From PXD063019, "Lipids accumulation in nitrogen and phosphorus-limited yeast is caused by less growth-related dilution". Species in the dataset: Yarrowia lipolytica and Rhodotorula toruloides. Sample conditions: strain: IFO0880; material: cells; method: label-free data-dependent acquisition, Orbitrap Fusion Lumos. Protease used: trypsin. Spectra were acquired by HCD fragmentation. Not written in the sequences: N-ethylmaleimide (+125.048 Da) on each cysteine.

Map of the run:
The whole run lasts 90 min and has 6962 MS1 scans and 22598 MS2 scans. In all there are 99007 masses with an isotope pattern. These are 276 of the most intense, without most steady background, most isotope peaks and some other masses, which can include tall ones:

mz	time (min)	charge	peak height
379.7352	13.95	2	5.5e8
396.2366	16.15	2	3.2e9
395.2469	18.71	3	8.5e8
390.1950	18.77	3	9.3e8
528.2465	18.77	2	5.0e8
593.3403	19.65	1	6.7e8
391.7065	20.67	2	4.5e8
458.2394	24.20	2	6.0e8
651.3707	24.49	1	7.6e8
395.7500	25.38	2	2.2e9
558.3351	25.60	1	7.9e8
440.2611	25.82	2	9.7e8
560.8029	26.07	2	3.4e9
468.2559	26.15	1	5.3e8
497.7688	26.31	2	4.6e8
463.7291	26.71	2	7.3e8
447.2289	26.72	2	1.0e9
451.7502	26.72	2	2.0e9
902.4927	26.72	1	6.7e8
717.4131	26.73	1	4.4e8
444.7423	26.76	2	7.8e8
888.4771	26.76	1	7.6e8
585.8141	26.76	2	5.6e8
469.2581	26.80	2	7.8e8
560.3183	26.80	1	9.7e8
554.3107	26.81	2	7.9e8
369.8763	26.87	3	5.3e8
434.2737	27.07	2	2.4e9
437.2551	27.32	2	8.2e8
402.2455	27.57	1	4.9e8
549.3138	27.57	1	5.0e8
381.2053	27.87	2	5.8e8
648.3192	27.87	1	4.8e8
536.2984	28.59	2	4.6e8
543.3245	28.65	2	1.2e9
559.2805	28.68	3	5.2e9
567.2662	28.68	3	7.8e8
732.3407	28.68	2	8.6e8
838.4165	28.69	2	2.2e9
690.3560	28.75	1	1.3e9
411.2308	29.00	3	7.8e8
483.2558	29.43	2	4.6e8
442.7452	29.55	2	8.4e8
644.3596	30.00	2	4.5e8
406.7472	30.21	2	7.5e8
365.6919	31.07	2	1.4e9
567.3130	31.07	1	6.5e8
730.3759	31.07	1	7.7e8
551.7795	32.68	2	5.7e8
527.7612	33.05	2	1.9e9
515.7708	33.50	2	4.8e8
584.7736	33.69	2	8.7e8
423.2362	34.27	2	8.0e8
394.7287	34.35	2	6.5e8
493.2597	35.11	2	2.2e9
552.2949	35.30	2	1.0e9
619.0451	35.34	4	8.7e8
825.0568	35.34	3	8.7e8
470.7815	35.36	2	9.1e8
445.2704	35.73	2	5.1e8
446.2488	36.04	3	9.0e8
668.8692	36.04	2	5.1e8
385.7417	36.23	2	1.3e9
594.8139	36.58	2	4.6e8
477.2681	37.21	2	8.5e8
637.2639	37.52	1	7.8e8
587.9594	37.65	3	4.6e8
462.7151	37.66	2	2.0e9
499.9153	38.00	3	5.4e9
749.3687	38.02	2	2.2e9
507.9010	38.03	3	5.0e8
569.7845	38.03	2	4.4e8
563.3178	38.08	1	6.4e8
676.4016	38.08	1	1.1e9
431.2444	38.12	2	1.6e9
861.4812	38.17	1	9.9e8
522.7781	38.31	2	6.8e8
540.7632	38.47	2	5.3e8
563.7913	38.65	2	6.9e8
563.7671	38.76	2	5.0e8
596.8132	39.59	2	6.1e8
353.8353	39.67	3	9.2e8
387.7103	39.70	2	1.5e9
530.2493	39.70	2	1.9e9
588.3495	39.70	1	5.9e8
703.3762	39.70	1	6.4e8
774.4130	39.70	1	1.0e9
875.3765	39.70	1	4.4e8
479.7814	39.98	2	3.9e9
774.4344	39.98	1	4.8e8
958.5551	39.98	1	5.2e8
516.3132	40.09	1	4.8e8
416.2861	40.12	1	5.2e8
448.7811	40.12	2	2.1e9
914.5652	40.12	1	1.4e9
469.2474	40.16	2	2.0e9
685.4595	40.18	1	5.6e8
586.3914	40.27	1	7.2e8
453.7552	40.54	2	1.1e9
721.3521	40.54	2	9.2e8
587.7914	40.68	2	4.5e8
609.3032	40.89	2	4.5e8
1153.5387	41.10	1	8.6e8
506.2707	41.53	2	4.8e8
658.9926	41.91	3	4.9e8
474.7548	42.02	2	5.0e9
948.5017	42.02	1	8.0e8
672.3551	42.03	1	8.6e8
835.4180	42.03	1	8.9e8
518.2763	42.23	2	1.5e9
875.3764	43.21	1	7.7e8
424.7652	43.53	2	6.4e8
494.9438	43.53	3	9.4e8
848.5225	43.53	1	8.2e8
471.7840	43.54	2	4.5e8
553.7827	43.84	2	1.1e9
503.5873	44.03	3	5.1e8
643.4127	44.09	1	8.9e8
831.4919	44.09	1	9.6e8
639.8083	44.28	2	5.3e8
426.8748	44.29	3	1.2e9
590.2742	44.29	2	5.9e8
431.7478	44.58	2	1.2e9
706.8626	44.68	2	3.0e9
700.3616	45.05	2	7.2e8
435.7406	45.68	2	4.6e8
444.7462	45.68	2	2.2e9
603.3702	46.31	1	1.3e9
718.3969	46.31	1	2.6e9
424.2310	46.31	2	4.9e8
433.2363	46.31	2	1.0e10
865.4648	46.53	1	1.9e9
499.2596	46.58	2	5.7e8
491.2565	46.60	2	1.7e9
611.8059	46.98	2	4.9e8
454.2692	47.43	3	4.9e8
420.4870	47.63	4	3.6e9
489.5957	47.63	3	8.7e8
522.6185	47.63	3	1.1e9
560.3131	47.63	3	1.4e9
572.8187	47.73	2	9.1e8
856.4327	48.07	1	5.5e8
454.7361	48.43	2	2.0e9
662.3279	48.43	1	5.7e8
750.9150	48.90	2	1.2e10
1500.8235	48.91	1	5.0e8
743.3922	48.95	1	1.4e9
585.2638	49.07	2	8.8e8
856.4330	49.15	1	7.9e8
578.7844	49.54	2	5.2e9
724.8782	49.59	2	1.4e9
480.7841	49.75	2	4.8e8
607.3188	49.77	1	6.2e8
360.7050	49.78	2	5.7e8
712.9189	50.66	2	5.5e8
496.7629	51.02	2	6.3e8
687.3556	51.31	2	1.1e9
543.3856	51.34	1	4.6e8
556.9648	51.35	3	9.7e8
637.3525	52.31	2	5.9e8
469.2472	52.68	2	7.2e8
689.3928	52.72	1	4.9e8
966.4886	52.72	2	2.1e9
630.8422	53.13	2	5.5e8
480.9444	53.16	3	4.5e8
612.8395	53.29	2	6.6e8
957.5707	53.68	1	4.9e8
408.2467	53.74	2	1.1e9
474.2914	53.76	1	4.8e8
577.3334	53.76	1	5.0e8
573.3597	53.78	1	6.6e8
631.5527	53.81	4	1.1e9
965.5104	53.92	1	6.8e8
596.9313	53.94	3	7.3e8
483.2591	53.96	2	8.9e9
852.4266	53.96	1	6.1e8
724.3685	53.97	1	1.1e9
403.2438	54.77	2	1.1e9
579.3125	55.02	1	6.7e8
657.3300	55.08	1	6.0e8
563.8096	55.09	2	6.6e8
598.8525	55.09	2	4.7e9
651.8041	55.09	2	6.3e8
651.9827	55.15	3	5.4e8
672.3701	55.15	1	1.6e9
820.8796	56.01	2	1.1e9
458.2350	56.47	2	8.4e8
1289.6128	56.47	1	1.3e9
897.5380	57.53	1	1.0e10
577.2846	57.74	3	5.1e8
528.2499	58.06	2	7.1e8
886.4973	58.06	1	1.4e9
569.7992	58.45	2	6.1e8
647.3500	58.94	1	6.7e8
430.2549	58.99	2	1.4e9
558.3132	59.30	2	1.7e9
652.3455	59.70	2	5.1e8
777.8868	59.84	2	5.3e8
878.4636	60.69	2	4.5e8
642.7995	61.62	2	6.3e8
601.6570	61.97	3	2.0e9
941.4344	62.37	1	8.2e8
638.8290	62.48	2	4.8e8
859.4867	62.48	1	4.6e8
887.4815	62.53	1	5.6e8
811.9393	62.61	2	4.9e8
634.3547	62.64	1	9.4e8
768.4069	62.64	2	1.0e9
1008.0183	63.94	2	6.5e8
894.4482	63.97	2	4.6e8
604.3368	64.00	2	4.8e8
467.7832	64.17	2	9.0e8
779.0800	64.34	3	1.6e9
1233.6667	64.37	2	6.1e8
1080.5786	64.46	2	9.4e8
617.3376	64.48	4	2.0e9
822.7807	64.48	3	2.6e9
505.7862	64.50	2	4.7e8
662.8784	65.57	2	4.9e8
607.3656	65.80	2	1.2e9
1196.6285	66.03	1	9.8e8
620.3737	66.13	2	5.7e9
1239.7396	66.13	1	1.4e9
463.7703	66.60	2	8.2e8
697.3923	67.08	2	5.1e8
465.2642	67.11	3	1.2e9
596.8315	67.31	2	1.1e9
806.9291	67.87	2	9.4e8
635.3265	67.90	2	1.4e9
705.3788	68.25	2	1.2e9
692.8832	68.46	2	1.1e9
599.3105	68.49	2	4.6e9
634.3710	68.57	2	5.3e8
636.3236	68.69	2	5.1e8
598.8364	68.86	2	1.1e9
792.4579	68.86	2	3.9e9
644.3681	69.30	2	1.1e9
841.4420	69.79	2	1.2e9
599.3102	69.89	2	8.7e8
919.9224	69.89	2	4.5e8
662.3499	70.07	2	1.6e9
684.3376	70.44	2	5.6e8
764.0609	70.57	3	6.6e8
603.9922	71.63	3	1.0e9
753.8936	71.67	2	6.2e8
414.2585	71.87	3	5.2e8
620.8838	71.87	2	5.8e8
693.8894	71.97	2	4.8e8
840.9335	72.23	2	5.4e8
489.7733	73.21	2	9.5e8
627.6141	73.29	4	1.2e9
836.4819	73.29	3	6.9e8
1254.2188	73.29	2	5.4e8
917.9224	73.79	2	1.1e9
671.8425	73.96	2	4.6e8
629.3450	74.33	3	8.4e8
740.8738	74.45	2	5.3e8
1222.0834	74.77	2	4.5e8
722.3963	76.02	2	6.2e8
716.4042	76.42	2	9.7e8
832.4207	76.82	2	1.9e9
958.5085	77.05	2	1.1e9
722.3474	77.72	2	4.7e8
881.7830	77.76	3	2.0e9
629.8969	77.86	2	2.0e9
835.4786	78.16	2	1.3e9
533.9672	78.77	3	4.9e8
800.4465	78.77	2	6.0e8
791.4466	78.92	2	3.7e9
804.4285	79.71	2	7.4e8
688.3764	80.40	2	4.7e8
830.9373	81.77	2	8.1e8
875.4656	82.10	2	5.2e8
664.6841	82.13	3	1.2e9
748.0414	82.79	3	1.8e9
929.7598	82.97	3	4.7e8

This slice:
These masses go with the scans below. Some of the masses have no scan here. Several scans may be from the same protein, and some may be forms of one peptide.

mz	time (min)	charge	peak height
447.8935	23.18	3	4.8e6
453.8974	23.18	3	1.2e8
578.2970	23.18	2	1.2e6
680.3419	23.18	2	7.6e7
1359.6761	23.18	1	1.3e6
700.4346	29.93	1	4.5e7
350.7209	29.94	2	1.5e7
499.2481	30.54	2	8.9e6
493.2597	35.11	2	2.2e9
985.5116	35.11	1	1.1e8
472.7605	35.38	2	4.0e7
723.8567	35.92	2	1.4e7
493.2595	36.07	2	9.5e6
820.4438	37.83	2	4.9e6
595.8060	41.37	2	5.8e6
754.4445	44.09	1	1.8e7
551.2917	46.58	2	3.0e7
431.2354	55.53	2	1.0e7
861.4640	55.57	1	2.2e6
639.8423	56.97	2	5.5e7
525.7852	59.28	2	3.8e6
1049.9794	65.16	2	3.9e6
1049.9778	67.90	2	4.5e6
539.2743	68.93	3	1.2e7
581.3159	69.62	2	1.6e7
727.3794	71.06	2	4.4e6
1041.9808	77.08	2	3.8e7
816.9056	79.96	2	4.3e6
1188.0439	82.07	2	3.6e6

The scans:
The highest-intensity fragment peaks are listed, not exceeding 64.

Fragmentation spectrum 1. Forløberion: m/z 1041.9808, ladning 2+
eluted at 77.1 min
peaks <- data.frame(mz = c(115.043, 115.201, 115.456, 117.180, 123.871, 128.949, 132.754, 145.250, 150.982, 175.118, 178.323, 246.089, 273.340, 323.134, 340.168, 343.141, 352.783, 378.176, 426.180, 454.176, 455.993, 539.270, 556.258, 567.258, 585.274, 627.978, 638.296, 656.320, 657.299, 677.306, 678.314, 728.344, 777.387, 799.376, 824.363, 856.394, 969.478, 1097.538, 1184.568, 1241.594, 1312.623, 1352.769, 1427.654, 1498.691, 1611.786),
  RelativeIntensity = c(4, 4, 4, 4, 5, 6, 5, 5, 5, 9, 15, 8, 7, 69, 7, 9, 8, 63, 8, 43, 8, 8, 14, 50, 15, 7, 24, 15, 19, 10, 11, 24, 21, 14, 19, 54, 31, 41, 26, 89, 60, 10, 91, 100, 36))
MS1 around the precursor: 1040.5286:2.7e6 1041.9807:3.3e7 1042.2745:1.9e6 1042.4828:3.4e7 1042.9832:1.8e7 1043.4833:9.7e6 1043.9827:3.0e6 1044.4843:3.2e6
Assignment: EPNMLADAGSGALGAATSYMR - confident, 99%
From: Caspase domain-domain containing protein (AAT19DRAFT_16142, A0A2T0A5T9)
Annotated peaks: 1498.691: y(16); 1427.654: y(15); 1241.594: y(13); 323.134: b(3)-H2O; 1312.623: y(14); 856.394: y(8); 567.258: b(5)-H2O; 454.176: b(4)-H2O; 1097.538: y(11); 1611.786: y(17); 969.478: y(9); 1184.568: y(12); 638.296: b(6)-H2O; 728.344: y(6); 824.363: b(8)-H2O; 657.299: y(5); 585.274: b(5); 556.258: y(4); 799.376: y(7); 343.141: internal PNM; 175.118: y(1); 246.089: internal NM

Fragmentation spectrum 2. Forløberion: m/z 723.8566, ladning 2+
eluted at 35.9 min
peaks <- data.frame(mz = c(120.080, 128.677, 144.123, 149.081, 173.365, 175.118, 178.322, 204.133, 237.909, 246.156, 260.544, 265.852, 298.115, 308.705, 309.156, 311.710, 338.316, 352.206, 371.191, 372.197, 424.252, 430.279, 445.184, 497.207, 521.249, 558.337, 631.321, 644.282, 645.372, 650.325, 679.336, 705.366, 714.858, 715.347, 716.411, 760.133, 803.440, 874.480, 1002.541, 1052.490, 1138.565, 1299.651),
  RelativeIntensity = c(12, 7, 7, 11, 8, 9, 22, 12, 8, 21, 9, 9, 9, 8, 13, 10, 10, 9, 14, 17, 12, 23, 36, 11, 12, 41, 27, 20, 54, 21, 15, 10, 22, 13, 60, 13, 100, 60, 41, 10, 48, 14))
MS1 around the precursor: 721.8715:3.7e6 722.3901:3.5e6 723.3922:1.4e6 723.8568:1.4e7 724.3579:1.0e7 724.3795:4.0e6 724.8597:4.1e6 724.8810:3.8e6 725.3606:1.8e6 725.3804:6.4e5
Assignment: FGSH(+15.99)QASASGAALRA - leaning, 70%; else anything else - doubtful, 30%
From: Plasma membrane ATPase (FGENESH: predicted gene_4.96, A0A0K3C9M6), if the peptide is right
Annotated peaks: 803.440: y(9); 716.411: y(8); 874.480: y(10); 645.372: y(7); 1138.565: y(12)-NH3; 1002.541: y(11); 558.337: y(6); 445.184: b(4); 430.279: y(4); 714.858: precursor-H2O++; 650.325: y(14)++; 246.156: y(2); 644.282: b(6); 679.336: b(14)++; 1299.651: y(14); 715.347: precursor-NH3++; 120.080: Imm-F; 298.115: internal GSH(+15.99)

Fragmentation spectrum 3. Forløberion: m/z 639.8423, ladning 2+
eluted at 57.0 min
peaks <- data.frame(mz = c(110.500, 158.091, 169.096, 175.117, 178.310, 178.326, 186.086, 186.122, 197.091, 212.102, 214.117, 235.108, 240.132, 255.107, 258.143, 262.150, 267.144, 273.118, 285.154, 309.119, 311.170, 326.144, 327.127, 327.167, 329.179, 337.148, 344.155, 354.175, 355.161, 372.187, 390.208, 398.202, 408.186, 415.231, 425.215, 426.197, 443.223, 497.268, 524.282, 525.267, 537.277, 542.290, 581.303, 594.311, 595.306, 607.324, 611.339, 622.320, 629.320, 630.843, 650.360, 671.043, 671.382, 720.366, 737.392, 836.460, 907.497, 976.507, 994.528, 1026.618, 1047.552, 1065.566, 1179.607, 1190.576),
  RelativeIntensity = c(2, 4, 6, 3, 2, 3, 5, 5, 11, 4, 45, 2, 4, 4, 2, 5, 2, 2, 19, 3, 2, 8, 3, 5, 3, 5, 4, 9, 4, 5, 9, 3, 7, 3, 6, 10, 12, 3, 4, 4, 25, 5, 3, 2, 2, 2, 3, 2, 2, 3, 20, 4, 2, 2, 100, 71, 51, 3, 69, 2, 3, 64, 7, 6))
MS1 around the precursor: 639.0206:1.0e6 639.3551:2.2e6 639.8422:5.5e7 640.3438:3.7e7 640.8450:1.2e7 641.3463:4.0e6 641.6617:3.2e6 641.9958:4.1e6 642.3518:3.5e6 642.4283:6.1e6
Assignment: VNASAVSLFQSR - confident, 99%
From: Cytochrome b-c1 complex subunit Rieske, mitochondrial (FGENESH: predicted gene_4.93, A0A0K3CGZ5)
Annotated peaks: 737.392: y(6); 836.460: y(7); 994.528: y(9); 1065.566: y(10); 907.497: y(8); 214.117: b(2); 537.277: y(4); 650.360: y(5); 285.154: b(3); 443.223: b(5); 197.091: b(2)-NH3; 426.197: b(5)-NH3; 354.175: b(4)-H2O; 390.208: y(3); 1179.607: y(11); 425.215: b(5)-H2O; 262.150: y(2); 372.187: b(4); 186.086: internal NA; 542.290: b(6); 186.122: a(2); 240.132: internal SAV-H2O; 525.267: b(6)-NH3; 158.091: y(1)-NH3; 355.161: b(4)-NH3; 255.107: internal NAS-H2O; 344.155: internal NASA; 524.282: b(6)-H2O; 329.179: internal ASAV; 1047.552: y(10)-H2O; 415.231: a(5); 630.843: precursor-H2O++; 581.303: y(11)-H2O++; 175.117: y(1); 720.366: y(6)-NH3; 258.143: internal SAV; 267.144: b(3)-H2O; 629.320: b(7); 273.118: internal NAS

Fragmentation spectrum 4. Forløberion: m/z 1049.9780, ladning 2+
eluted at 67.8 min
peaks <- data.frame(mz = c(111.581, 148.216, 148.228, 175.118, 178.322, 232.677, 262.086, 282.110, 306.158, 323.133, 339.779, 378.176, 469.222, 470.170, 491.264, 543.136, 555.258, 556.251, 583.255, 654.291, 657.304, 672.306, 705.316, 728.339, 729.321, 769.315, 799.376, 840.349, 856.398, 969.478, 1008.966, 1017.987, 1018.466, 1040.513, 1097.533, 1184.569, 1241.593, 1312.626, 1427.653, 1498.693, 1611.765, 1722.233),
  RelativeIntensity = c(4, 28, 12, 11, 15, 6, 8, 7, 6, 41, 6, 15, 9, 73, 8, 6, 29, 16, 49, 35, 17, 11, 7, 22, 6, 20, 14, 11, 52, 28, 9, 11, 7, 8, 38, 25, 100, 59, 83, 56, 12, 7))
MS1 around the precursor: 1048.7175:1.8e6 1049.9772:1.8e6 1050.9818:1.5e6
Against scan 1, this peptide measures about 15.99 Da heavier. Shared peaks include scan 1's y(9), y(11), y(12), y(13), y(14), y(15), y(16) and y(17).
Assignment: EPNM(+15.99)LADAGSGALGAATSYMR - confident, 99%
From: Caspase domain-domain containing protein (AAT19DRAFT_16142, A0A2T0A5T9)
Annotated peaks: 1241.593: y(13); 1427.653: y(15); 470.170: b(4)-H2O; 1312.626: y(14); 1498.693: y(16); 856.398: y(8); 583.255: b(5)-H2O; 323.133: b(3)-H2O; 1097.533: y(11); 654.291: b(6)-H2O; 969.478: y(9); 1184.569: y(12); 728.339: y(6); 769.315: b(7)-H2O; 657.304: y(5); 556.251: y(4); 799.376: y(7); 1611.765: y(17); 840.349: b(8)-H2O; 175.118: y(1); 672.306: b(6); 469.222: y(3); 1040.513: y(10); 262.086: internal NM(+15.99); 705.316: y(15)-H2O++; 306.158: y(2)

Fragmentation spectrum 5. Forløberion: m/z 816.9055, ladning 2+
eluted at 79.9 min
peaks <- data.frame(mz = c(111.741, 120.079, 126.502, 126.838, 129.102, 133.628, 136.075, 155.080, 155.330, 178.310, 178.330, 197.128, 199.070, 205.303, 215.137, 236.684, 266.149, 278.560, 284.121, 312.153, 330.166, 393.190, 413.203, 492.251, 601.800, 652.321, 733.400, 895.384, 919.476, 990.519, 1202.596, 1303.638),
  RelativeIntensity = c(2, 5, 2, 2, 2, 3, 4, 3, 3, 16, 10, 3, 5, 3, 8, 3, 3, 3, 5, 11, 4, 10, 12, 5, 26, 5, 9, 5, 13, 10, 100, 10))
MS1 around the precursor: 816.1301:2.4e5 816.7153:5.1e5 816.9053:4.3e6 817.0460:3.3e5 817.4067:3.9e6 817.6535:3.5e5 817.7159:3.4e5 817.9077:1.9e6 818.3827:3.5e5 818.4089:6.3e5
Assignment: ESLTPDAWQLVSMR - confident, 99%
From: a variant or close relative of Cytoplasm protein (Rt10032_c15g5565, A0A511KMF0)
Annotated peaks: 1202.596: y(10); 601.800: y(10)++; 919.476: y(7); 413.203: b(4)-H2O; 312.153: b(3)-H2O; 1303.638: y(11); 393.190: y(3); 990.519: y(8); 733.400: y(6); 215.137: internal LT; 199.070: b(2)-H2O; 492.251: y(4); 284.121: internal PDA; 652.321: y(11)++; 330.166: b(3); 197.128: internal LT-H2O

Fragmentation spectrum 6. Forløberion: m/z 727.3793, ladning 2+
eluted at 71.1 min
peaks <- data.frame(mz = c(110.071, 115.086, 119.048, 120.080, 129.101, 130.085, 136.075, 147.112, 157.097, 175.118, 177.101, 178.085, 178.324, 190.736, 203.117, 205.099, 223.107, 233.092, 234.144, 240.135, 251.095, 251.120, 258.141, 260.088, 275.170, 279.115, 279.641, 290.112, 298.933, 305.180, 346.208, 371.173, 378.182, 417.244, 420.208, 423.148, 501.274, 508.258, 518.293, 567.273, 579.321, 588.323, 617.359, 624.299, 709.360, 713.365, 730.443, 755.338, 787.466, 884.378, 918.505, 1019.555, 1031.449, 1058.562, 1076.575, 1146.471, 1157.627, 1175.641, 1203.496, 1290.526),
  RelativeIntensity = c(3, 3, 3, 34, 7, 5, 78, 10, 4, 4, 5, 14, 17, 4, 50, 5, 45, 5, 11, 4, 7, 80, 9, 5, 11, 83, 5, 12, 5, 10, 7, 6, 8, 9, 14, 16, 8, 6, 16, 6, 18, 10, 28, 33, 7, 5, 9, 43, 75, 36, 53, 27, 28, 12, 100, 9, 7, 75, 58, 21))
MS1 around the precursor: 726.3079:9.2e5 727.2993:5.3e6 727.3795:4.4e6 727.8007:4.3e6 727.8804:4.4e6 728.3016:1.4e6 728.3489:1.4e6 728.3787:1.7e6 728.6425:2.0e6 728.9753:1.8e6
Assignment: FMVGTMGLVTAAGAK - confident, 99%
From: Cytochrome b-c1 complex subunit Rieske, mitochondrial (FGENESH: predicted gene_4.93, A0A0K3CGZ5)
Annotated peaks: 1076.575: y(12); 279.115: b(2); 251.120: a(2); 1175.641: y(13); 787.466: y(9); 918.505: y(10); 120.080: Imm-F; 617.359: y(7); 1019.555: y(11); 579.321: y(13)-H2O++; 518.293: y(6); 1058.562: y(12)-H2O; 275.170: y(3); 147.112: y(1); 588.323: y(13)++; 258.141: y(3)-NH3; 730.443: y(8); 417.244: y(5); 378.182: b(3); 346.208: y(4); 1157.627: y(13)-H2O; 129.101: y(1)-H2O; 130.085: y(1)-NH3; 233.092: internal TM; 205.099: internal TM-CO; 157.097: internal VG

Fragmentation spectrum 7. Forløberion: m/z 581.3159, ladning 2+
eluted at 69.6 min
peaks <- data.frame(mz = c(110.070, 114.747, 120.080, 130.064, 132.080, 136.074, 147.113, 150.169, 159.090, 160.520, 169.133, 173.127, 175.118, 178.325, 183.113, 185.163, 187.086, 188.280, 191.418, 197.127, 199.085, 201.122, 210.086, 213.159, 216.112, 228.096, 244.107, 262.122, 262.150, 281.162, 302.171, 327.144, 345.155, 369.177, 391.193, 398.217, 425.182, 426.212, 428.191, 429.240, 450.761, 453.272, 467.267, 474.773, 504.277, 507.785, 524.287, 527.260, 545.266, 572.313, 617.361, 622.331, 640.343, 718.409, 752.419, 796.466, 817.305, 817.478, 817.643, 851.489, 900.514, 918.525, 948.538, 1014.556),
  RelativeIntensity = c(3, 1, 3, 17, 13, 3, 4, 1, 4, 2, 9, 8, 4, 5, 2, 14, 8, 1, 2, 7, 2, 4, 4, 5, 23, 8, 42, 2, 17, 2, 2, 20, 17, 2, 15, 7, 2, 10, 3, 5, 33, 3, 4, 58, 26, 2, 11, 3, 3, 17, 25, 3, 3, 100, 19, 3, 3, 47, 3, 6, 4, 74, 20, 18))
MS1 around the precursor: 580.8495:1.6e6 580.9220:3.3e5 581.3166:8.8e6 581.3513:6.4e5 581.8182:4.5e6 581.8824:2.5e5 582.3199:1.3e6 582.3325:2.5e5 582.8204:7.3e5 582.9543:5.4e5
Assignment: GWTVTLLESR - confident, 99%
From: Kynurenine 3-monooxygenase (FGENESH: predicted gene_1.803, A0A0K3C8J6)
Annotated peaks: 718.409: y(6); 918.525: y(8); 817.478: y(7); 244.107: b(2); 450.761: y(8)-H2O++; 504.277: y(4); 617.361: y(5); 216.112: a(2); 327.144: b(3)-H2O; 345.155: b(3); 572.313: precursor-H2O++; 262.150: y(2); 391.193: y(3); 426.212: b(4)-H2O; 173.127: internal TV-CO; 201.122: internal TV; 159.090: Imm-W; 175.118: y(1); 900.514: y(8)-H2O; 545.266: b(5); 527.260: b(5)-H2O; 640.343: b(6)-H2O; 183.113: internal TV-H2O; 302.171: internal TVT

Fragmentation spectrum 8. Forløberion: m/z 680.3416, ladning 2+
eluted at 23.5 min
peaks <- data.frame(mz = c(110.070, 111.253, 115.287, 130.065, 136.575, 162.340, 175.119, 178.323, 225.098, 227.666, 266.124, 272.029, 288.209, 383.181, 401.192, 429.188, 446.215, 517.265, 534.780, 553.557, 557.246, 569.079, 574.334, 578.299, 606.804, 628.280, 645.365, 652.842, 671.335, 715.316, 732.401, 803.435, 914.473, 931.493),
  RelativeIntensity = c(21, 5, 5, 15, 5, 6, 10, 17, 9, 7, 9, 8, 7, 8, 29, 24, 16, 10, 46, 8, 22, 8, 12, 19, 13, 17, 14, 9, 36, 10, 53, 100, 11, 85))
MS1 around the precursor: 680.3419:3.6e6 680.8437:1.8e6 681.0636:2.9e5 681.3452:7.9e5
Assignment: FGSHQASASGAALR - confident, 99%
From: Plasma membrane ATPase (FGENESH: predicted gene_4.96, A0A0K3C9M6)
Annotated peaks: 803.435: y(9); 931.493: y(10); 732.401: y(8); 534.780: y(11)++; 671.335: precursor-H2O++; 401.192: a(4); 429.188: b(4); 557.246: b(5); 110.070: Imm-H; 578.299: y(12)++; 628.280: b(6); 645.365: y(7); 606.804: y(13)++; 574.334: y(6); 914.473: y(10)-NH3; 715.316: b(7); 175.119: y(1); 266.124: internal HQ; 225.098: internal SH

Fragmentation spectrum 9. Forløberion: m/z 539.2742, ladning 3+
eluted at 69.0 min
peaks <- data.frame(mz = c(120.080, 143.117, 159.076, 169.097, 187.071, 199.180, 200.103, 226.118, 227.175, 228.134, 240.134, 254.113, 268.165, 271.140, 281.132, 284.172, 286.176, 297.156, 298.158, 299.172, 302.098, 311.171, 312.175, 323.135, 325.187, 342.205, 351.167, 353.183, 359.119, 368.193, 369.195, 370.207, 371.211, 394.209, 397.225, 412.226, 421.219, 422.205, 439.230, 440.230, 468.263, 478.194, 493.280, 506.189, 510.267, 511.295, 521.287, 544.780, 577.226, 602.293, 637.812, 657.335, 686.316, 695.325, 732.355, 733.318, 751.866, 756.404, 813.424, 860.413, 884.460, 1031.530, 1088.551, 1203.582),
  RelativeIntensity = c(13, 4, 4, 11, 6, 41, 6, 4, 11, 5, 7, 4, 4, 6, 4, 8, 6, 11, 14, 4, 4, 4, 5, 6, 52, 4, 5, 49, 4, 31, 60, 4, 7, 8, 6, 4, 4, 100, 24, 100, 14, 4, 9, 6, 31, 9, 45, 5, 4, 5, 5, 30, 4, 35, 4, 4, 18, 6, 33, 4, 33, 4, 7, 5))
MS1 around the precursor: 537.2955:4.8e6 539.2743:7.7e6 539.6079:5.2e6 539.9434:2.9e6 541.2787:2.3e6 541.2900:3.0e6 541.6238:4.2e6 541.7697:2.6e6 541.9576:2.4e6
Assignment: ILDADGFAGVFPEHK - confident, 99%
From: Plasma membrane ATPase (FGENESH: predicted gene_4.96, A0A0K3C9M6)
Annotated peaks: 199.180: a(2); 695.325: y(13)++; 813.424: y(7); 884.460: y(8); 510.267: y(4); 657.335: y(5); 751.866: y(14)++; 120.080: Imm-F; 227.175: b(2); 284.172: y(2); 1088.551: y(10); 756.404: y(6); 637.812: y(12)++; 544.780: y(10)++; 602.293: y(11)++; 228.134: internal AGV; 359.119: internal DADG; 1031.530: y(9); 686.316: y(13)-H2O++; 860.413: b(9); 302.098: internal DAD; 342.205: b(3); 732.355: b(7)

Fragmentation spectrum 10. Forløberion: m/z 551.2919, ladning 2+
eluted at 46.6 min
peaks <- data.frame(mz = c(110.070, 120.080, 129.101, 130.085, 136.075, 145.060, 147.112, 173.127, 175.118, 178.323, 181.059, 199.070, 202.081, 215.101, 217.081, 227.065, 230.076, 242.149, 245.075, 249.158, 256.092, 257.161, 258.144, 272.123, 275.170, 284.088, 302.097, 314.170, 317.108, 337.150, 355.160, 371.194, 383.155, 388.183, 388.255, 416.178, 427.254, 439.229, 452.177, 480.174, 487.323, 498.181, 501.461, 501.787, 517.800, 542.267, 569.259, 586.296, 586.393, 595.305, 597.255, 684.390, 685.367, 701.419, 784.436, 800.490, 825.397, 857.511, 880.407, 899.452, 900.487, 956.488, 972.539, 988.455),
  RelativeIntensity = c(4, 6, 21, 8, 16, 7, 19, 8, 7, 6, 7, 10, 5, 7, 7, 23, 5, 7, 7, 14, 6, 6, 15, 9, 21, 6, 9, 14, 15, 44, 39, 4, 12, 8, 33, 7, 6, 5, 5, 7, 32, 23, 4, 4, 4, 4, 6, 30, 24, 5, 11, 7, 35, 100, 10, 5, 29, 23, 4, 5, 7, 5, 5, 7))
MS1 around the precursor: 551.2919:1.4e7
Assignment: EDGVDVVLQK - confident, 99%
From: Kynurenine 3-monooxygenase (FGENESH: predicted gene_1.803, A0A0K3C8J6)
Annotated peaks: 701.419: y(6); 388.255: y(3); 487.323: y(4); 586.393: y(5); 857.511: y(8); 227.065: b(2)-H2O; 498.181: b(5)-H2O; 129.101: y(1)-H2O; 275.170: y(2); 147.112: y(1); 258.144: y(2)-NH3; 314.170: internal VDV; 383.155: b(4)-H2O; 597.255: b(6)-H2O; 302.097: b(3); 272.123: internal DGV; 130.085: y(1)-NH3; 242.149: internal LQ; 217.081: a(2); 245.075: b(2); 215.101: internal VD; 684.390: y(6)-NH3; 257.161: y(2)-H2O; 427.254: internal DVVL; 284.088: b(3)-H2O; 800.490: y(7); 972.539: y(9); 371.194: internal GVDV
Looks chimeric with: SGGDVVFTYR, 2+, precursor 550.77. Ions: 145.060: b(2); 175.118: y(1); 202.081: b(3); 317.108: b(4); 416.178: b(5); 439.229: y(3); 586.296: y(4); 685.367: y(5); 784.436: y(6); 956.488: y(8)

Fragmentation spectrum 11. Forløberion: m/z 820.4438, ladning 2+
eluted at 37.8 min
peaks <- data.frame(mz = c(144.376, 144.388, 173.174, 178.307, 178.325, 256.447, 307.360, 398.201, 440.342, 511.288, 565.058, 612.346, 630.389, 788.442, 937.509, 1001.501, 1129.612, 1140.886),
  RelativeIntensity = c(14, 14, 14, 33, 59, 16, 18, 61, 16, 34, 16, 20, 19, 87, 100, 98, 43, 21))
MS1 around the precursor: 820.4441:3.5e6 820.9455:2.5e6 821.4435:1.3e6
Assignment: TPQAIKPVEGVPM(+15.99)TR - tentative, 60%; else anything else - tentative, 40%
From: Plasma membrane ATPase (FGENESH: predicted gene_4.96, A0A0K3C9M6), if the peptide is right
Annotated peaks: 937.509: y(9)-CH4SO; 1001.501: y(9); 788.442: precursor-CH4SO++; 398.201: b(4); 1129.612: y(10); 511.288: b(5); 612.346: y(6)-CH4SO

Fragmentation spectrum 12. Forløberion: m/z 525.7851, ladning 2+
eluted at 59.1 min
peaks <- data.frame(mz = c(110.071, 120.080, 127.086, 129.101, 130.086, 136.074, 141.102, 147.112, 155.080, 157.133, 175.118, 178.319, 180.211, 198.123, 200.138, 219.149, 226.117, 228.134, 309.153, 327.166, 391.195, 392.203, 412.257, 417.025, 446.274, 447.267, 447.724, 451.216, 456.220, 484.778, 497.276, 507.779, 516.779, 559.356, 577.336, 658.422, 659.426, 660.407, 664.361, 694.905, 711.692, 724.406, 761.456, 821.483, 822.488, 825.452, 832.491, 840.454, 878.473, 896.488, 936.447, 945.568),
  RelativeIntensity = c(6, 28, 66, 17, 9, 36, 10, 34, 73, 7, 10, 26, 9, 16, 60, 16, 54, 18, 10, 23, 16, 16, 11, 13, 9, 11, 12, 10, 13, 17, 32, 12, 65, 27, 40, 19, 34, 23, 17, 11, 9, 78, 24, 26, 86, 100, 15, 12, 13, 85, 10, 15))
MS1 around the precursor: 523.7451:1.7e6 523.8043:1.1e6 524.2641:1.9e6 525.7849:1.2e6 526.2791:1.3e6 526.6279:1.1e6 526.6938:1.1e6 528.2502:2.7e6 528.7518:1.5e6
Assignment: GPATFGM(+15.99)LLK - confident, 99%
From: Cystathionine gamma-synthase (AAT19DRAFT_16742, A0A2T0A472)
Annotated peaks: 825.452: y(7); 896.488: y(8); 724.406: y(6); 155.080: b(2); 127.086: a(2); 516.779: precursor-H2O++; 226.117: b(3); 577.336: y(5); 147.112: y(1); 497.276: y(9)++; 120.080: Imm-F; 761.456: y(7)-CH4SO; 660.407: y(6)-CH4SO; 327.166: b(4); 129.101: y(1)-H2O; 198.123: a(3); 832.491: y(8)-CH4SO; 878.473: y(8)-H2O; 456.220: b(5)-H2O; 840.454: b(9)-CH4SO; 309.153: b(4)-H2O; 130.086: y(1)-NH3

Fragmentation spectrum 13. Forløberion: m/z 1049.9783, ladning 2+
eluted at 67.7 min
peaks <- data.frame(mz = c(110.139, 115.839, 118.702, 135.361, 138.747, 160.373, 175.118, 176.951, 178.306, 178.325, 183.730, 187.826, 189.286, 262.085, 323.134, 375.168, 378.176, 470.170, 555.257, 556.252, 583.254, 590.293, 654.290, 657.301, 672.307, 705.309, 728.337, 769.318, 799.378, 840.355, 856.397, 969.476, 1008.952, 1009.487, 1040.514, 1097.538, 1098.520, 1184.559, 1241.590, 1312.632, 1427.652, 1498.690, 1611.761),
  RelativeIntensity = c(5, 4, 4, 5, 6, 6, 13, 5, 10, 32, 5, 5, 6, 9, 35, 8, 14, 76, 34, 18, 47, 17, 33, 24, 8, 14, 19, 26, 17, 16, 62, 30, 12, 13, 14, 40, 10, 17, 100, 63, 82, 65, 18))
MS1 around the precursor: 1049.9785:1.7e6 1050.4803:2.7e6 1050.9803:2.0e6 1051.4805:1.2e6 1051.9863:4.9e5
The same precursor as scan 4 and at about the same time. Recurring here: scan 4's y(10), y(11), y(12), y(13), y(14), y(15), y(16) and y(17).
Assignment: EPNM(+15.99)LADAGSGALGAATSYMR - confident, 99%
From: Caspase domain-domain containing protein (AAT19DRAFT_16142, A0A2T0A5T9)
Annotated peaks: 1241.590: y(13); 1427.652: y(15); 470.170: b(4)-H2O; 1498.690: y(16); 1312.632: y(14); 856.397: y(8); 583.254: b(5)-H2O; 1097.538: y(11); 323.134: b(3)-H2O; 654.290: b(6)-H2O; 969.476: y(9); 769.318: b(7)-H2O; 657.301: y(5); 728.337: y(6); 556.252: y(4); 1611.761: y(17); 799.378: y(7); 1184.559: y(12); 840.355: b(8)-H2O; 1040.514: y(10); 175.118: y(1); 262.085: internal NM(+15.99); 375.168: internal NM(+15.99)L; 672.307: b(6)

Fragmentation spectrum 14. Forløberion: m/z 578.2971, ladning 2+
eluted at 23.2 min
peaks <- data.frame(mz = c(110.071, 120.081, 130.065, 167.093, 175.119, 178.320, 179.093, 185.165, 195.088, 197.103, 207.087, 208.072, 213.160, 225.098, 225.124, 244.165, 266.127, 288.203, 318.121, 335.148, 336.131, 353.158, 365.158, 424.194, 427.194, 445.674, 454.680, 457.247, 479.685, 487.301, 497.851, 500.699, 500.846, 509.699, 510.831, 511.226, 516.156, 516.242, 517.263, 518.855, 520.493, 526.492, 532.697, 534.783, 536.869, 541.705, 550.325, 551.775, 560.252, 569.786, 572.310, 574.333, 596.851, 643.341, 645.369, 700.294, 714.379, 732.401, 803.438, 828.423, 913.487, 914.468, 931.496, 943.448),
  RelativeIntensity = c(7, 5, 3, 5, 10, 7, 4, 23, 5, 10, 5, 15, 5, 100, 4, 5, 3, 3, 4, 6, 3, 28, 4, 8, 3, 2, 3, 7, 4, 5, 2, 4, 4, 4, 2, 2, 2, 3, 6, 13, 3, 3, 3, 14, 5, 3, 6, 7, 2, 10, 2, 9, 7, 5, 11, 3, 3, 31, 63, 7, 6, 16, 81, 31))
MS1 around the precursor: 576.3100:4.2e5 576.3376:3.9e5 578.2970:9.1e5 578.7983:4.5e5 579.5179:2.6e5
Against scan 8, this peptide measures about 204.09 Da lighter. The two peak together, so the shorter may have broken off the longer in the ion source. Recurring here: scan 8's y(1), y(6), y(7), y(8), y(9), y(10) and y(11)++. Moved by the same mass: scan 8's b(4) to 225.098 (b(2) here), b(5) to 353.158 (b(3) here), b(6) to 424.194 (b(4) here), b(7) to 511.226 (b(5) here).
Assignment: SHQASASGAALR - confident, 99%
From: Plasma membrane ATPase (FGENESH: predicted gene_4.96, A0A0K3C9M6)
Annotated peaks: 225.098: b(2); 931.496: y(10); 803.438: y(9); 732.401: y(8); 353.158: b(3); 914.468: y(10)-NH3; 534.783: y(11)++; 645.369: y(7); 175.119: y(1); 569.786: precursor-NH3++; 197.103: a(2); 574.333: y(6); 424.194: b(4); 110.071: Imm-H; 457.247: y(10)-H2O++; 335.148: b(7)++; 913.487: y(10)-H2O; 487.301: y(5); 207.087: b(2)-H2O; 266.127: internal HQ; 336.131: b(3)-NH3; 288.203: y(2); 511.226: b(5)

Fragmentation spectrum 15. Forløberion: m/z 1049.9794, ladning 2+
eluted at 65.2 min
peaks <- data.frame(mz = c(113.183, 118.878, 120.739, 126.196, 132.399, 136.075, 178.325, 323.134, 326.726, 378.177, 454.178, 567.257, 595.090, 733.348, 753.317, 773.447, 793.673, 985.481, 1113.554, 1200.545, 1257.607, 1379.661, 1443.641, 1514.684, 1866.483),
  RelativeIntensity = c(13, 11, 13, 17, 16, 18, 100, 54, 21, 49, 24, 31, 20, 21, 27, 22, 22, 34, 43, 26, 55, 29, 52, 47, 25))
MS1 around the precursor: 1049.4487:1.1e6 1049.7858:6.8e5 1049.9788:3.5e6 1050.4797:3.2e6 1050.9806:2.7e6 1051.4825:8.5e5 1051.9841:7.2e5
Against scan 1, the neutral mass is about 16.00 Da heavier. Moved by the same mass: that scan's y(9) to 985.481, y(11) to 1113.554, y(12) to 1200.545, y(13) to 1257.607, y(15) to 1443.641.
Assignment: EPNMLADAGSGALGAATSYM(+15.99)R - fairly confident, 90%
From: Caspase domain-domain containing protein (AAT19DRAFT_16142, A0A2T0A5T9)
Annotated peaks: 1257.607: y(13); 323.134: b(3)-H2O; 1443.641: y(15); 1514.684: y(16); 1113.554: y(11); 985.481: y(9); 567.257: b(5)-H2O; 1379.661: y(15)-CH4SO; 753.317: b(7)-H2O; 1200.545: y(12); 454.178: b(4)-H2O; 136.075: Imm-Y

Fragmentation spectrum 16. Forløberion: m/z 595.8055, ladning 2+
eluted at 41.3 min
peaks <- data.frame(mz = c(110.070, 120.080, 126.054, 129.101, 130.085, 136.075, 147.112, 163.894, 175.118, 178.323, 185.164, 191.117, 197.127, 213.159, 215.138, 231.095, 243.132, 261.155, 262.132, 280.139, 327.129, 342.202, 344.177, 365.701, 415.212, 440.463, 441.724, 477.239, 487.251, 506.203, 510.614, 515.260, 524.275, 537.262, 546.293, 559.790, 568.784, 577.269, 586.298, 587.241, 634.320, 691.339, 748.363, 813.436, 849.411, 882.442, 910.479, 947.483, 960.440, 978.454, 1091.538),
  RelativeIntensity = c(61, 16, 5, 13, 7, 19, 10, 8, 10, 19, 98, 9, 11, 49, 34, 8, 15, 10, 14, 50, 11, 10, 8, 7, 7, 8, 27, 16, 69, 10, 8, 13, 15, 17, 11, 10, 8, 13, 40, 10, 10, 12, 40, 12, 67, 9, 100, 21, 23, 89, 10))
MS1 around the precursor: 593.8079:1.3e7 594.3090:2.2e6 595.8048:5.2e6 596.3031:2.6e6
Assignment: VLQ(+0.98)TGGFPEGGK - confident, 99%
From: Plasma membrane ATPase (FGENESH: predicted gene_4.96, A0A0K3C9M6)
Annotated peaks: 185.164: a(2); 978.454: y(10); 487.251: y(5); 849.411: y(9); 213.159: b(2); 748.363: y(8); 215.138: internal LQ(+0.98)-CO; 960.440: y(10)-H2O; 537.262: y(11)-H2O++; 120.080: Imm-F; 243.132: internal LQ(+0.98); 129.101: y(1)-H2O; 691.339: y(7); 147.112: y(1); 1091.538: y(11); 261.155: y(3); 342.202: b(3); 634.320: y(6); 130.085: y(1)-NH3

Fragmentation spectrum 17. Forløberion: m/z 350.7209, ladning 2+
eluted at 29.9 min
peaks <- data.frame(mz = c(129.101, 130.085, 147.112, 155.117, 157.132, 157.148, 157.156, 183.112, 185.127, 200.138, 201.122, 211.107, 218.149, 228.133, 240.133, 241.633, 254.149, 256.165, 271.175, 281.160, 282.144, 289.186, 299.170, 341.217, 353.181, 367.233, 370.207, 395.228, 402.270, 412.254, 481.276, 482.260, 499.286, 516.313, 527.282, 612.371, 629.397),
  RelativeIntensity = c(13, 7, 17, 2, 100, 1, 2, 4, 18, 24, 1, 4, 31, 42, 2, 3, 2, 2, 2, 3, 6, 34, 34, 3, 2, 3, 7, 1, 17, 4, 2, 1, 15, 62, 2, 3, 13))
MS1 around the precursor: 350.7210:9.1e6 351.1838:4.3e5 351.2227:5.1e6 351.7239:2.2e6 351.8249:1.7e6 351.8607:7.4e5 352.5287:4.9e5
Assignment: ALNLAAK - fairly confident, 95%
From: Cytochrome b-c1 complex subunit Rieske, mitochondrial (FGENESH: predicted gene_4.93, A0A0K3CGZ5)
Annotated peaks: 157.132: a(2); 516.313: y(5); 228.133: internal LN; 289.186: y(3); 299.170: b(3); 218.149: y(2); 200.138: y(2)-H2O; 185.127: b(2); 147.112: y(1); 402.270: y(4); 499.286: y(5)-NH3; 129.101: y(1)-H2O; 629.397: y(6); 370.207: internal NLAA; 130.085: y(1)-NH3; 282.144: b(3)-NH3; 412.254: b(4); 341.217: internal LNL; 612.371: y(6)-NH3; 281.160: b(3)-H2O; 271.175: a(3); 256.165: internal LAA; 395.228: b(4)-NH3; 201.122: y(2)-NH3

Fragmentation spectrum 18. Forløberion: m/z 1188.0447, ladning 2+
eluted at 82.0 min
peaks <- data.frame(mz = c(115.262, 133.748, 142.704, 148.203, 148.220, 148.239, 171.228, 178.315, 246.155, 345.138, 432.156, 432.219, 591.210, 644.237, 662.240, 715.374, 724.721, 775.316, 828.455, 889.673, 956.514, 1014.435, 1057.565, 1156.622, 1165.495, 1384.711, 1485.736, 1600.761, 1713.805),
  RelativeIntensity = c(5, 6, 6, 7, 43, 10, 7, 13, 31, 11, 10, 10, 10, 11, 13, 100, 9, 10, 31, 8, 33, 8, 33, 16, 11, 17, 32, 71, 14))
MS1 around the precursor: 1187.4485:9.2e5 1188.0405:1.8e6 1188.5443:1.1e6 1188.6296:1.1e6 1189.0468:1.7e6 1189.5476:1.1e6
Assignment: TENMDAIDTCVTGALPSVADAR - confident, 99%
From: Plasma membrane ATPase (FGENESH: predicted gene_4.96, A0A0K3C9M6)
Annotated peaks: 715.374: y(7); 1600.761: y(15); 1057.565: y(11); 956.514: y(10); 1485.736: y(14); 246.155: y(2); 828.455: y(8); 1384.711: y(13); 1156.622: y(12); 662.240: b(6); 644.237: b(6)-H2O; 345.138: b(3); 775.316: b(7); 432.156: internal NMDA; 432.219: y(4); 591.210: b(5)

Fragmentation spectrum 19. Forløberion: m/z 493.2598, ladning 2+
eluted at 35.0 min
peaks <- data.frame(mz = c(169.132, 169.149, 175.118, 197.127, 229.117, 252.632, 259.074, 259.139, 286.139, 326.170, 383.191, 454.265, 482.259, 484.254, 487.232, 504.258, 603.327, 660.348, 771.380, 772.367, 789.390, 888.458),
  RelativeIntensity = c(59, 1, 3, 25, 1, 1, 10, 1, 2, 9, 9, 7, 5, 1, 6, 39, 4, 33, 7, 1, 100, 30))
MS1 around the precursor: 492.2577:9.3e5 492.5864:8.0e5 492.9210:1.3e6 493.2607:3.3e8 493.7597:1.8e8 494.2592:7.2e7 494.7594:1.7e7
Assignment: PVEGVPMTR - confident, 99%
From: Plasma membrane ATPase (FGENESH: predicted gene_4.96, A0A0K3C9M6)
Annotated peaks: 789.390: y(7); 169.132: a(2); 504.258: y(4); 660.348: y(6); 888.458: y(8); 197.127: b(2); 383.191: b(4); 326.170: b(3); 771.380: y(7)-H2O; 454.265: a(5); 487.232: y(4)-NH3; 482.259: b(5); 603.327: y(5); 175.118: y(1); 286.139: internal VEG; 229.117: internal VE; 259.139: y(2)-NH3; 484.254: precursor-H2O++; 252.632: y(4)++; 772.367: y(7)-NH3

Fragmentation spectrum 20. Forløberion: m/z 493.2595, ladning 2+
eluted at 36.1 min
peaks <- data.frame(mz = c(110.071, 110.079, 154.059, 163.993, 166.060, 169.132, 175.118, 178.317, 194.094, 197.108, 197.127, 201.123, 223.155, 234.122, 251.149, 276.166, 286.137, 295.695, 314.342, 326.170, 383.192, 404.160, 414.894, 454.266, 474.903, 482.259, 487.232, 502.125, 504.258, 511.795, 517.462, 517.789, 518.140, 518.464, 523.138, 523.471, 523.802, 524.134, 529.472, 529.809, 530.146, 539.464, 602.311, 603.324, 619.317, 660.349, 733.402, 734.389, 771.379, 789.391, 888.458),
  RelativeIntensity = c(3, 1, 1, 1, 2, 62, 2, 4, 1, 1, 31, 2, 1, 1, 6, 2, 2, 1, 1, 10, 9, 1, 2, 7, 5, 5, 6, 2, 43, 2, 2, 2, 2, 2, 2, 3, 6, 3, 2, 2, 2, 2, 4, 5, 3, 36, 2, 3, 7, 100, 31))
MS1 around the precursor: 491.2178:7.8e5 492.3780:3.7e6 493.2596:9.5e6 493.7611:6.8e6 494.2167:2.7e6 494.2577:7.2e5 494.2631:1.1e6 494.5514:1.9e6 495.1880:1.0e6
Same precursor as scan 19. Recurring here: scan 19's b(4), b(5), y(1), y(4), y(5), y(6), y(7) and y(8).
Assignment: PVEGVPMTR - confident, 99%
From: Plasma membrane ATPase (FGENESH: predicted gene_4.96, A0A0K3C9M6)
Annotated peaks: 789.391: y(7); 169.132: a(2); 504.258: y(4); 660.349: y(6); 197.127: b(2); 888.458: y(8); 326.170: b(3); 383.192: b(4); 771.379: y(7)-H2O; 454.266: a(5); 487.232: y(4)-NH3; 482.259: b(5); 603.324: y(5); 175.118: y(1); 286.137: internal VEG; 276.166: y(2)

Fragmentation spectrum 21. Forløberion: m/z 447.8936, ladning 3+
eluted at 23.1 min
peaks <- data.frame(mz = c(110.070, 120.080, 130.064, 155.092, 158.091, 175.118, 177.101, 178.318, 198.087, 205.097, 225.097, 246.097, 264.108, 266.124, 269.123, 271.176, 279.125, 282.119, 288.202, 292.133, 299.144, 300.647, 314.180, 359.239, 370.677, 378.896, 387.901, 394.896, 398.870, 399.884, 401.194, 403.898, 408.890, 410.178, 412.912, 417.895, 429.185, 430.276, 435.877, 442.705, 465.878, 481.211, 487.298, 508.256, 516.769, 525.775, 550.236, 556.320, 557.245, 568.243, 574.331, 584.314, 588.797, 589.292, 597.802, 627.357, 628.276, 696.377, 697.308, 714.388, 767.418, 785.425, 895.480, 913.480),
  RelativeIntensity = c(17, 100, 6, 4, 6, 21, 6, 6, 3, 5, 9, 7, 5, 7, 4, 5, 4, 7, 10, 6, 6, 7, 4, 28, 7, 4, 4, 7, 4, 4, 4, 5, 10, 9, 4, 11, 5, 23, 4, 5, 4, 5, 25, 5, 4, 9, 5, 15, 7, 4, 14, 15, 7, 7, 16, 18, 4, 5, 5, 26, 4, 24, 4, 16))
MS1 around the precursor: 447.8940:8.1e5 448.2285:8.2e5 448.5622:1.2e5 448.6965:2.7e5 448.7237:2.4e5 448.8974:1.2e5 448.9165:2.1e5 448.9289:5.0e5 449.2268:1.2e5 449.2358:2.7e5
Against scan 8, the neutral mass is about 18.01 Da lighter. Shared peaks include that scan's b(4), b(5) and y(1). Shifted by that mass: scan 8's y(6) to 556.320, y(7) to 627.357, y(8) to 714.388, y(9) to 785.425, y(10) to 913.480.
Assignment: FGSHQASAS(-18.01)GAALR - leaning, 80%; else FGSHQAS(-18.01)ASGAALR - doubtful, 5%; else anything else - doubtful, 15%
Positional isomers that this scan does not fully resolve.
From: Plasma membrane ATPase (FGENESH: predicted gene_4.96, A0A0K3C9M6)
Annotated peaks (first sequence): 120.080: Imm-F; 359.239: y(3); 714.388: y(8); 487.298: y(5); 785.425: y(9); 430.276: y(4); 175.118: y(1); 627.357: y(7); 110.070: Imm-H; 597.802: y(13)++; 913.480: y(10); 556.320: y(6); 288.202: y(2); 525.775: y(11)++; 410.178: internal GSHQ; 225.097: internal SH; 282.119: internal GSH; 266.124: internal HQ; 589.292: y(13)-NH3++; 588.797: y(13)-H2O++; 557.245: b(5); 158.091: y(1)-NH3; 177.101: a(2); 205.097: b(2); 429.185: b(4); 271.176: y(2)-NH3; 264.108: internal GSH-H2O; 696.377: y(8)-H2O; 697.308: b(7)-H2O; 314.180: y(7)++; 516.769: y(11)-H2O++; 401.194: a(4); 279.125: b(5)++; 767.418: y(9)-H2O; 895.480: y(10)-H2O; 398.870: y(13)+++; 269.123: internal AS(-18.01)GA; 198.087: internal AS(-18.01)G

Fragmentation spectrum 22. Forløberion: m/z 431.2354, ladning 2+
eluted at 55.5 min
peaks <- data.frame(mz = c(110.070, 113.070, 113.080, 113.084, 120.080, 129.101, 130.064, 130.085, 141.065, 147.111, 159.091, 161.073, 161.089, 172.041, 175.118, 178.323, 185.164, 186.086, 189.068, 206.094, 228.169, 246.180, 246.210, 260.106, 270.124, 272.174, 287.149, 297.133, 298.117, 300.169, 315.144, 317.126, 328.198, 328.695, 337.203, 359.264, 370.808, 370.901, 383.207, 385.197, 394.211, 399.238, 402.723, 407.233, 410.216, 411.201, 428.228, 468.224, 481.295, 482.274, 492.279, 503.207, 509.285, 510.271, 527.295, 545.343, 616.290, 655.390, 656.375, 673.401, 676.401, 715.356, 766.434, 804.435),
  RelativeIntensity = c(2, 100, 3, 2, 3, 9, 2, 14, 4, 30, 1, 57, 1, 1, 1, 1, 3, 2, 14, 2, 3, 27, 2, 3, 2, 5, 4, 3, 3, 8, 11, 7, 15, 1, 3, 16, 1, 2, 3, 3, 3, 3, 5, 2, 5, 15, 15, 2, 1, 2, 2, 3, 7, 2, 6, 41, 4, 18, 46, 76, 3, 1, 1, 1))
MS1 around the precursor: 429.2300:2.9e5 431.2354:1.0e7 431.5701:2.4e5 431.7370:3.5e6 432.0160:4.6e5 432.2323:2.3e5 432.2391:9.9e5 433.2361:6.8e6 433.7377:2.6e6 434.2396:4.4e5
Assignment: GMQWLVK - confident, 99%
From: Caspase domain-domain containing protein (AAT19DRAFT_16142, A0A2T0A5T9)
Annotated peaks: 673.401: y(5); 161.073: a(2); 656.375: y(5)-NH3; 545.343: y(4); 147.111: y(1); 246.180: y(2); 359.264: y(3); 428.228: internal QWL; 189.068: b(2); 130.085: y(1)-NH3; 315.144: internal QW; 129.101: y(1)-H2O; 300.169: internal WL; 317.126: b(3); 527.295: internal QWLV; 402.723: y(6)++; 272.174: internal WL-CO; 287.149: internal QW-CO; 616.290: b(5); 394.211: y(6)-NH3++; 260.106: internal MQ; 337.203: y(5)++; 503.207: b(4); 399.238: internal WLV; 228.169: y(2)-H2O; 159.091: Imm-W; 804.435: y(6); 715.356: b(6)

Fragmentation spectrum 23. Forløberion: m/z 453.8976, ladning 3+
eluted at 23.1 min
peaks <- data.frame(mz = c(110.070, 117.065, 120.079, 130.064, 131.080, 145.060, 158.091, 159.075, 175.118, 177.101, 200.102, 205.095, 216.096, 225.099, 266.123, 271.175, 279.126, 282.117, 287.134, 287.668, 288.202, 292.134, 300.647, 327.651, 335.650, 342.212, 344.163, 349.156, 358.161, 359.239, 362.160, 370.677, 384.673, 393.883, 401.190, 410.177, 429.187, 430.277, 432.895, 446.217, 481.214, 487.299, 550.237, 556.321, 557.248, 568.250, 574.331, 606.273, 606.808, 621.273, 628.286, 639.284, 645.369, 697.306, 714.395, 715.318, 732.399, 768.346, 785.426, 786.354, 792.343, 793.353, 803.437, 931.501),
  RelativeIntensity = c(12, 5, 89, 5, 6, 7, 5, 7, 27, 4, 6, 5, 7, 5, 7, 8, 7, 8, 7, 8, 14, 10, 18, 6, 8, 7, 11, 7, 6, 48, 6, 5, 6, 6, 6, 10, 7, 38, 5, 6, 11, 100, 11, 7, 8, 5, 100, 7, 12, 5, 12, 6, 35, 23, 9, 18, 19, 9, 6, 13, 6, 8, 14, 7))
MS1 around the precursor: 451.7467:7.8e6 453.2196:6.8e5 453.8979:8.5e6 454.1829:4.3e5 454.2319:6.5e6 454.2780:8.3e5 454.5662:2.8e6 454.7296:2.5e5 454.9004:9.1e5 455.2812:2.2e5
The same neutral mass as scan 8, in a different charge state and at about the same time. Shared peaks include that scan's b(7), y(1), y(6), y(7), y(8), y(9), y(10) and y(13)++.
Assignment: FGSHQASASGAALR - confident, 99%
From: Plasma membrane ATPase (FGENESH: predicted gene_4.96, A0A0K3C9M6)
Annotated peaks: 487.299: y(5); 574.331: y(6); 120.079: Imm-F; 359.239: y(3); 430.277: y(4); 645.369: y(7); 175.118: y(1); 697.306: b(7)-H2O; 732.399: y(8); 715.318: b(7); 288.202: y(2); 803.437: y(9); 786.354: b(8); 628.286: b(6); 110.070: Imm-H; 606.808: y(13)++; 292.134: b(3); 410.177: internal GSHQ; 714.395: y(8)-H2O; 768.346: b(8)-H2O; 287.668: y(6)++; 282.117: internal GSH; 557.248: b(5); 271.175: y(2)-NH3; 349.156: b(7)-H2O++; 342.212: y(3)-NH3; 556.321: y(6)-H2O; 159.075: internal AS; 429.187: b(4); 931.501: y(10); 145.060: internal GS; 287.134: internal QAS; 266.123: internal HQ; 279.126: b(5)++; 216.096: internal ASG; 358.161: b(7)++; 131.080: internal AS-CO; 384.673: b(8)-H2O++; 401.190: a(4); 200.102: internal QA; 785.426: y(9)-H2O; 158.091: y(1)-NH3; 225.099: internal SH; 117.065: internal GS-CO; 205.095: b(2); 177.101: a(2)

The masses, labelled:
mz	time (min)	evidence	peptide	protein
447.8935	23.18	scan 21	FGSHQASAS(-18.01)GAALR (site uncertain)	Plasma membrane ATPase (A0A0K3C9M6)
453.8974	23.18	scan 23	FGSHQASASGAALR	Plasma membrane ATPase (A0A0K3C9M6)
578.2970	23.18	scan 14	SHQASASGAALR	Plasma membrane ATPase (A0A0K3C9M6)
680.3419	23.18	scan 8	FGSHQASASGAALR	Plasma membrane ATPase (A0A0K3C9M6)
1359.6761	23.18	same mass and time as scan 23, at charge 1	FGSHQASASGAALR	Plasma membrane ATPase (A0A0K3C9M6)
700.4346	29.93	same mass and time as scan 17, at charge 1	ALNLAAK	Cytochrome b-c1 complex subunit Rieske, mitochondrial (A0A0K3CGZ5)
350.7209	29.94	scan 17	ALNLAAK	Cytochrome b-c1 complex subunit Rieske, mitochondrial (A0A0K3CGZ5)
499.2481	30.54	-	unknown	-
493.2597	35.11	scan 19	PVEGVPMTR	Plasma membrane ATPase (A0A0K3C9M6)
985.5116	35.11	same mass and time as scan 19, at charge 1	PVEGVPMTR	Plasma membrane ATPase (A0A0K3C9M6)
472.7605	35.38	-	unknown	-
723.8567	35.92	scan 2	FGSH(+15.99)QASASGAALRA (uncertain)	Plasma membrane ATPase (A0A0K3C9M6), if the peptide is right
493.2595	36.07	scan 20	PVEGVPMTR	Plasma membrane ATPase (A0A0K3C9M6)
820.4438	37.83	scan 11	TPQAIKPVEGVPM(+15.99)TR (uncertain)	Plasma membrane ATPase (A0A0K3C9M6), if the peptide is right
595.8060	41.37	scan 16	VLQ(+0.98)TGGFPEGGK	Plasma membrane ATPase (A0A0K3C9M6)
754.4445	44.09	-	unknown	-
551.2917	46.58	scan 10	EDGVDVVLQK	Kynurenine 3-monooxygenase (A0A0K3C8J6)
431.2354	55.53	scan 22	GMQWLVK	Caspase domain-domain containing protein (A0A2T0A5T9)
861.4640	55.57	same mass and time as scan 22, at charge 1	GMQWLVK	Caspase domain-domain containing protein (A0A2T0A5T9)
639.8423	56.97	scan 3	VNASAVSLFQSR	Cytochrome b-c1 complex subunit Rieske, mitochondrial (A0A0K3CGZ5)
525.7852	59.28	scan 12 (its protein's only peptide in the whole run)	GPATFGM(+15.99)LLK	Cystathionine gamma-synthase (A0A2T0A472) (rests on one peptide)
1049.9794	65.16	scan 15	EPNMLADAGSGALGAATSYM(+15.99)R	Caspase domain-domain containing protein (A0A2T0A5T9)
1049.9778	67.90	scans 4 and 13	EPNM(+15.99)LADAGSGALGAATSYMR	Caspase domain-domain containing protein (A0A2T0A5T9)
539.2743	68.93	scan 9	ILDADGFAGVFPEHK	Plasma membrane ATPase (A0A0K3C9M6)
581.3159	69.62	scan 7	GWTVTLLESR	Kynurenine 3-monooxygenase (A0A0K3C8J6)
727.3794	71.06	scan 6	FMVGTMGLVTAAGAK	Cytochrome b-c1 complex subunit Rieske, mitochondrial (A0A0K3CGZ5)
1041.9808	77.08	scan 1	EPNMLADAGSGALGAATSYMR	Caspase domain-domain containing protein (A0A2T0A5T9)
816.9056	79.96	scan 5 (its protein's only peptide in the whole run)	ESLTPDAWQLVSMR	a variant or close relative of Cytoplasm protein (A0A511KMF0) (rests on one peptide)
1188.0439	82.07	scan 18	TENMDAIDTCVTGALPSVADAR	Plasma membrane ATPase (A0A0K3C9M6)

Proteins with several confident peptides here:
- Scans 1, 4, 13, 15 and 22: 2 peptides of Caspase domain-domain containing protein (AAT19DRAFT_16142, A0A2T0A5T9). These scans cover residues 232-238 and 329-349 of its 462 residues.
- Scans 3, 6 and 17: 3 peptides of Cytochrome b-c1 complex subunit Rieske, mitochondrial (FGENESH: predicted gene_4.93, A0A0K3CGZ5). These scans cover residues 26-32, 73-84 and 120-134 of its 278 residues.
- Scans 7 and 10: 2 peptides of Kynurenine 3-monooxygenase (FGENESH: predicted gene_1.803, A0A0K3C8J6). These scans cover residues 28-37 and 164-173 of its 540 residues.
- Scans 8, 9, 14, 16, 18, 19, 20, 21 and 23: 6 peptides of Plasma membrane ATPase (FGENESH: predicted gene_4.96, A0A0K3C9M6). These scans cover residues 443-464, 614-625, 633-647, 940-948 and 987-1000 of its 1001 residues. Scans 2 and 11 may belong here too.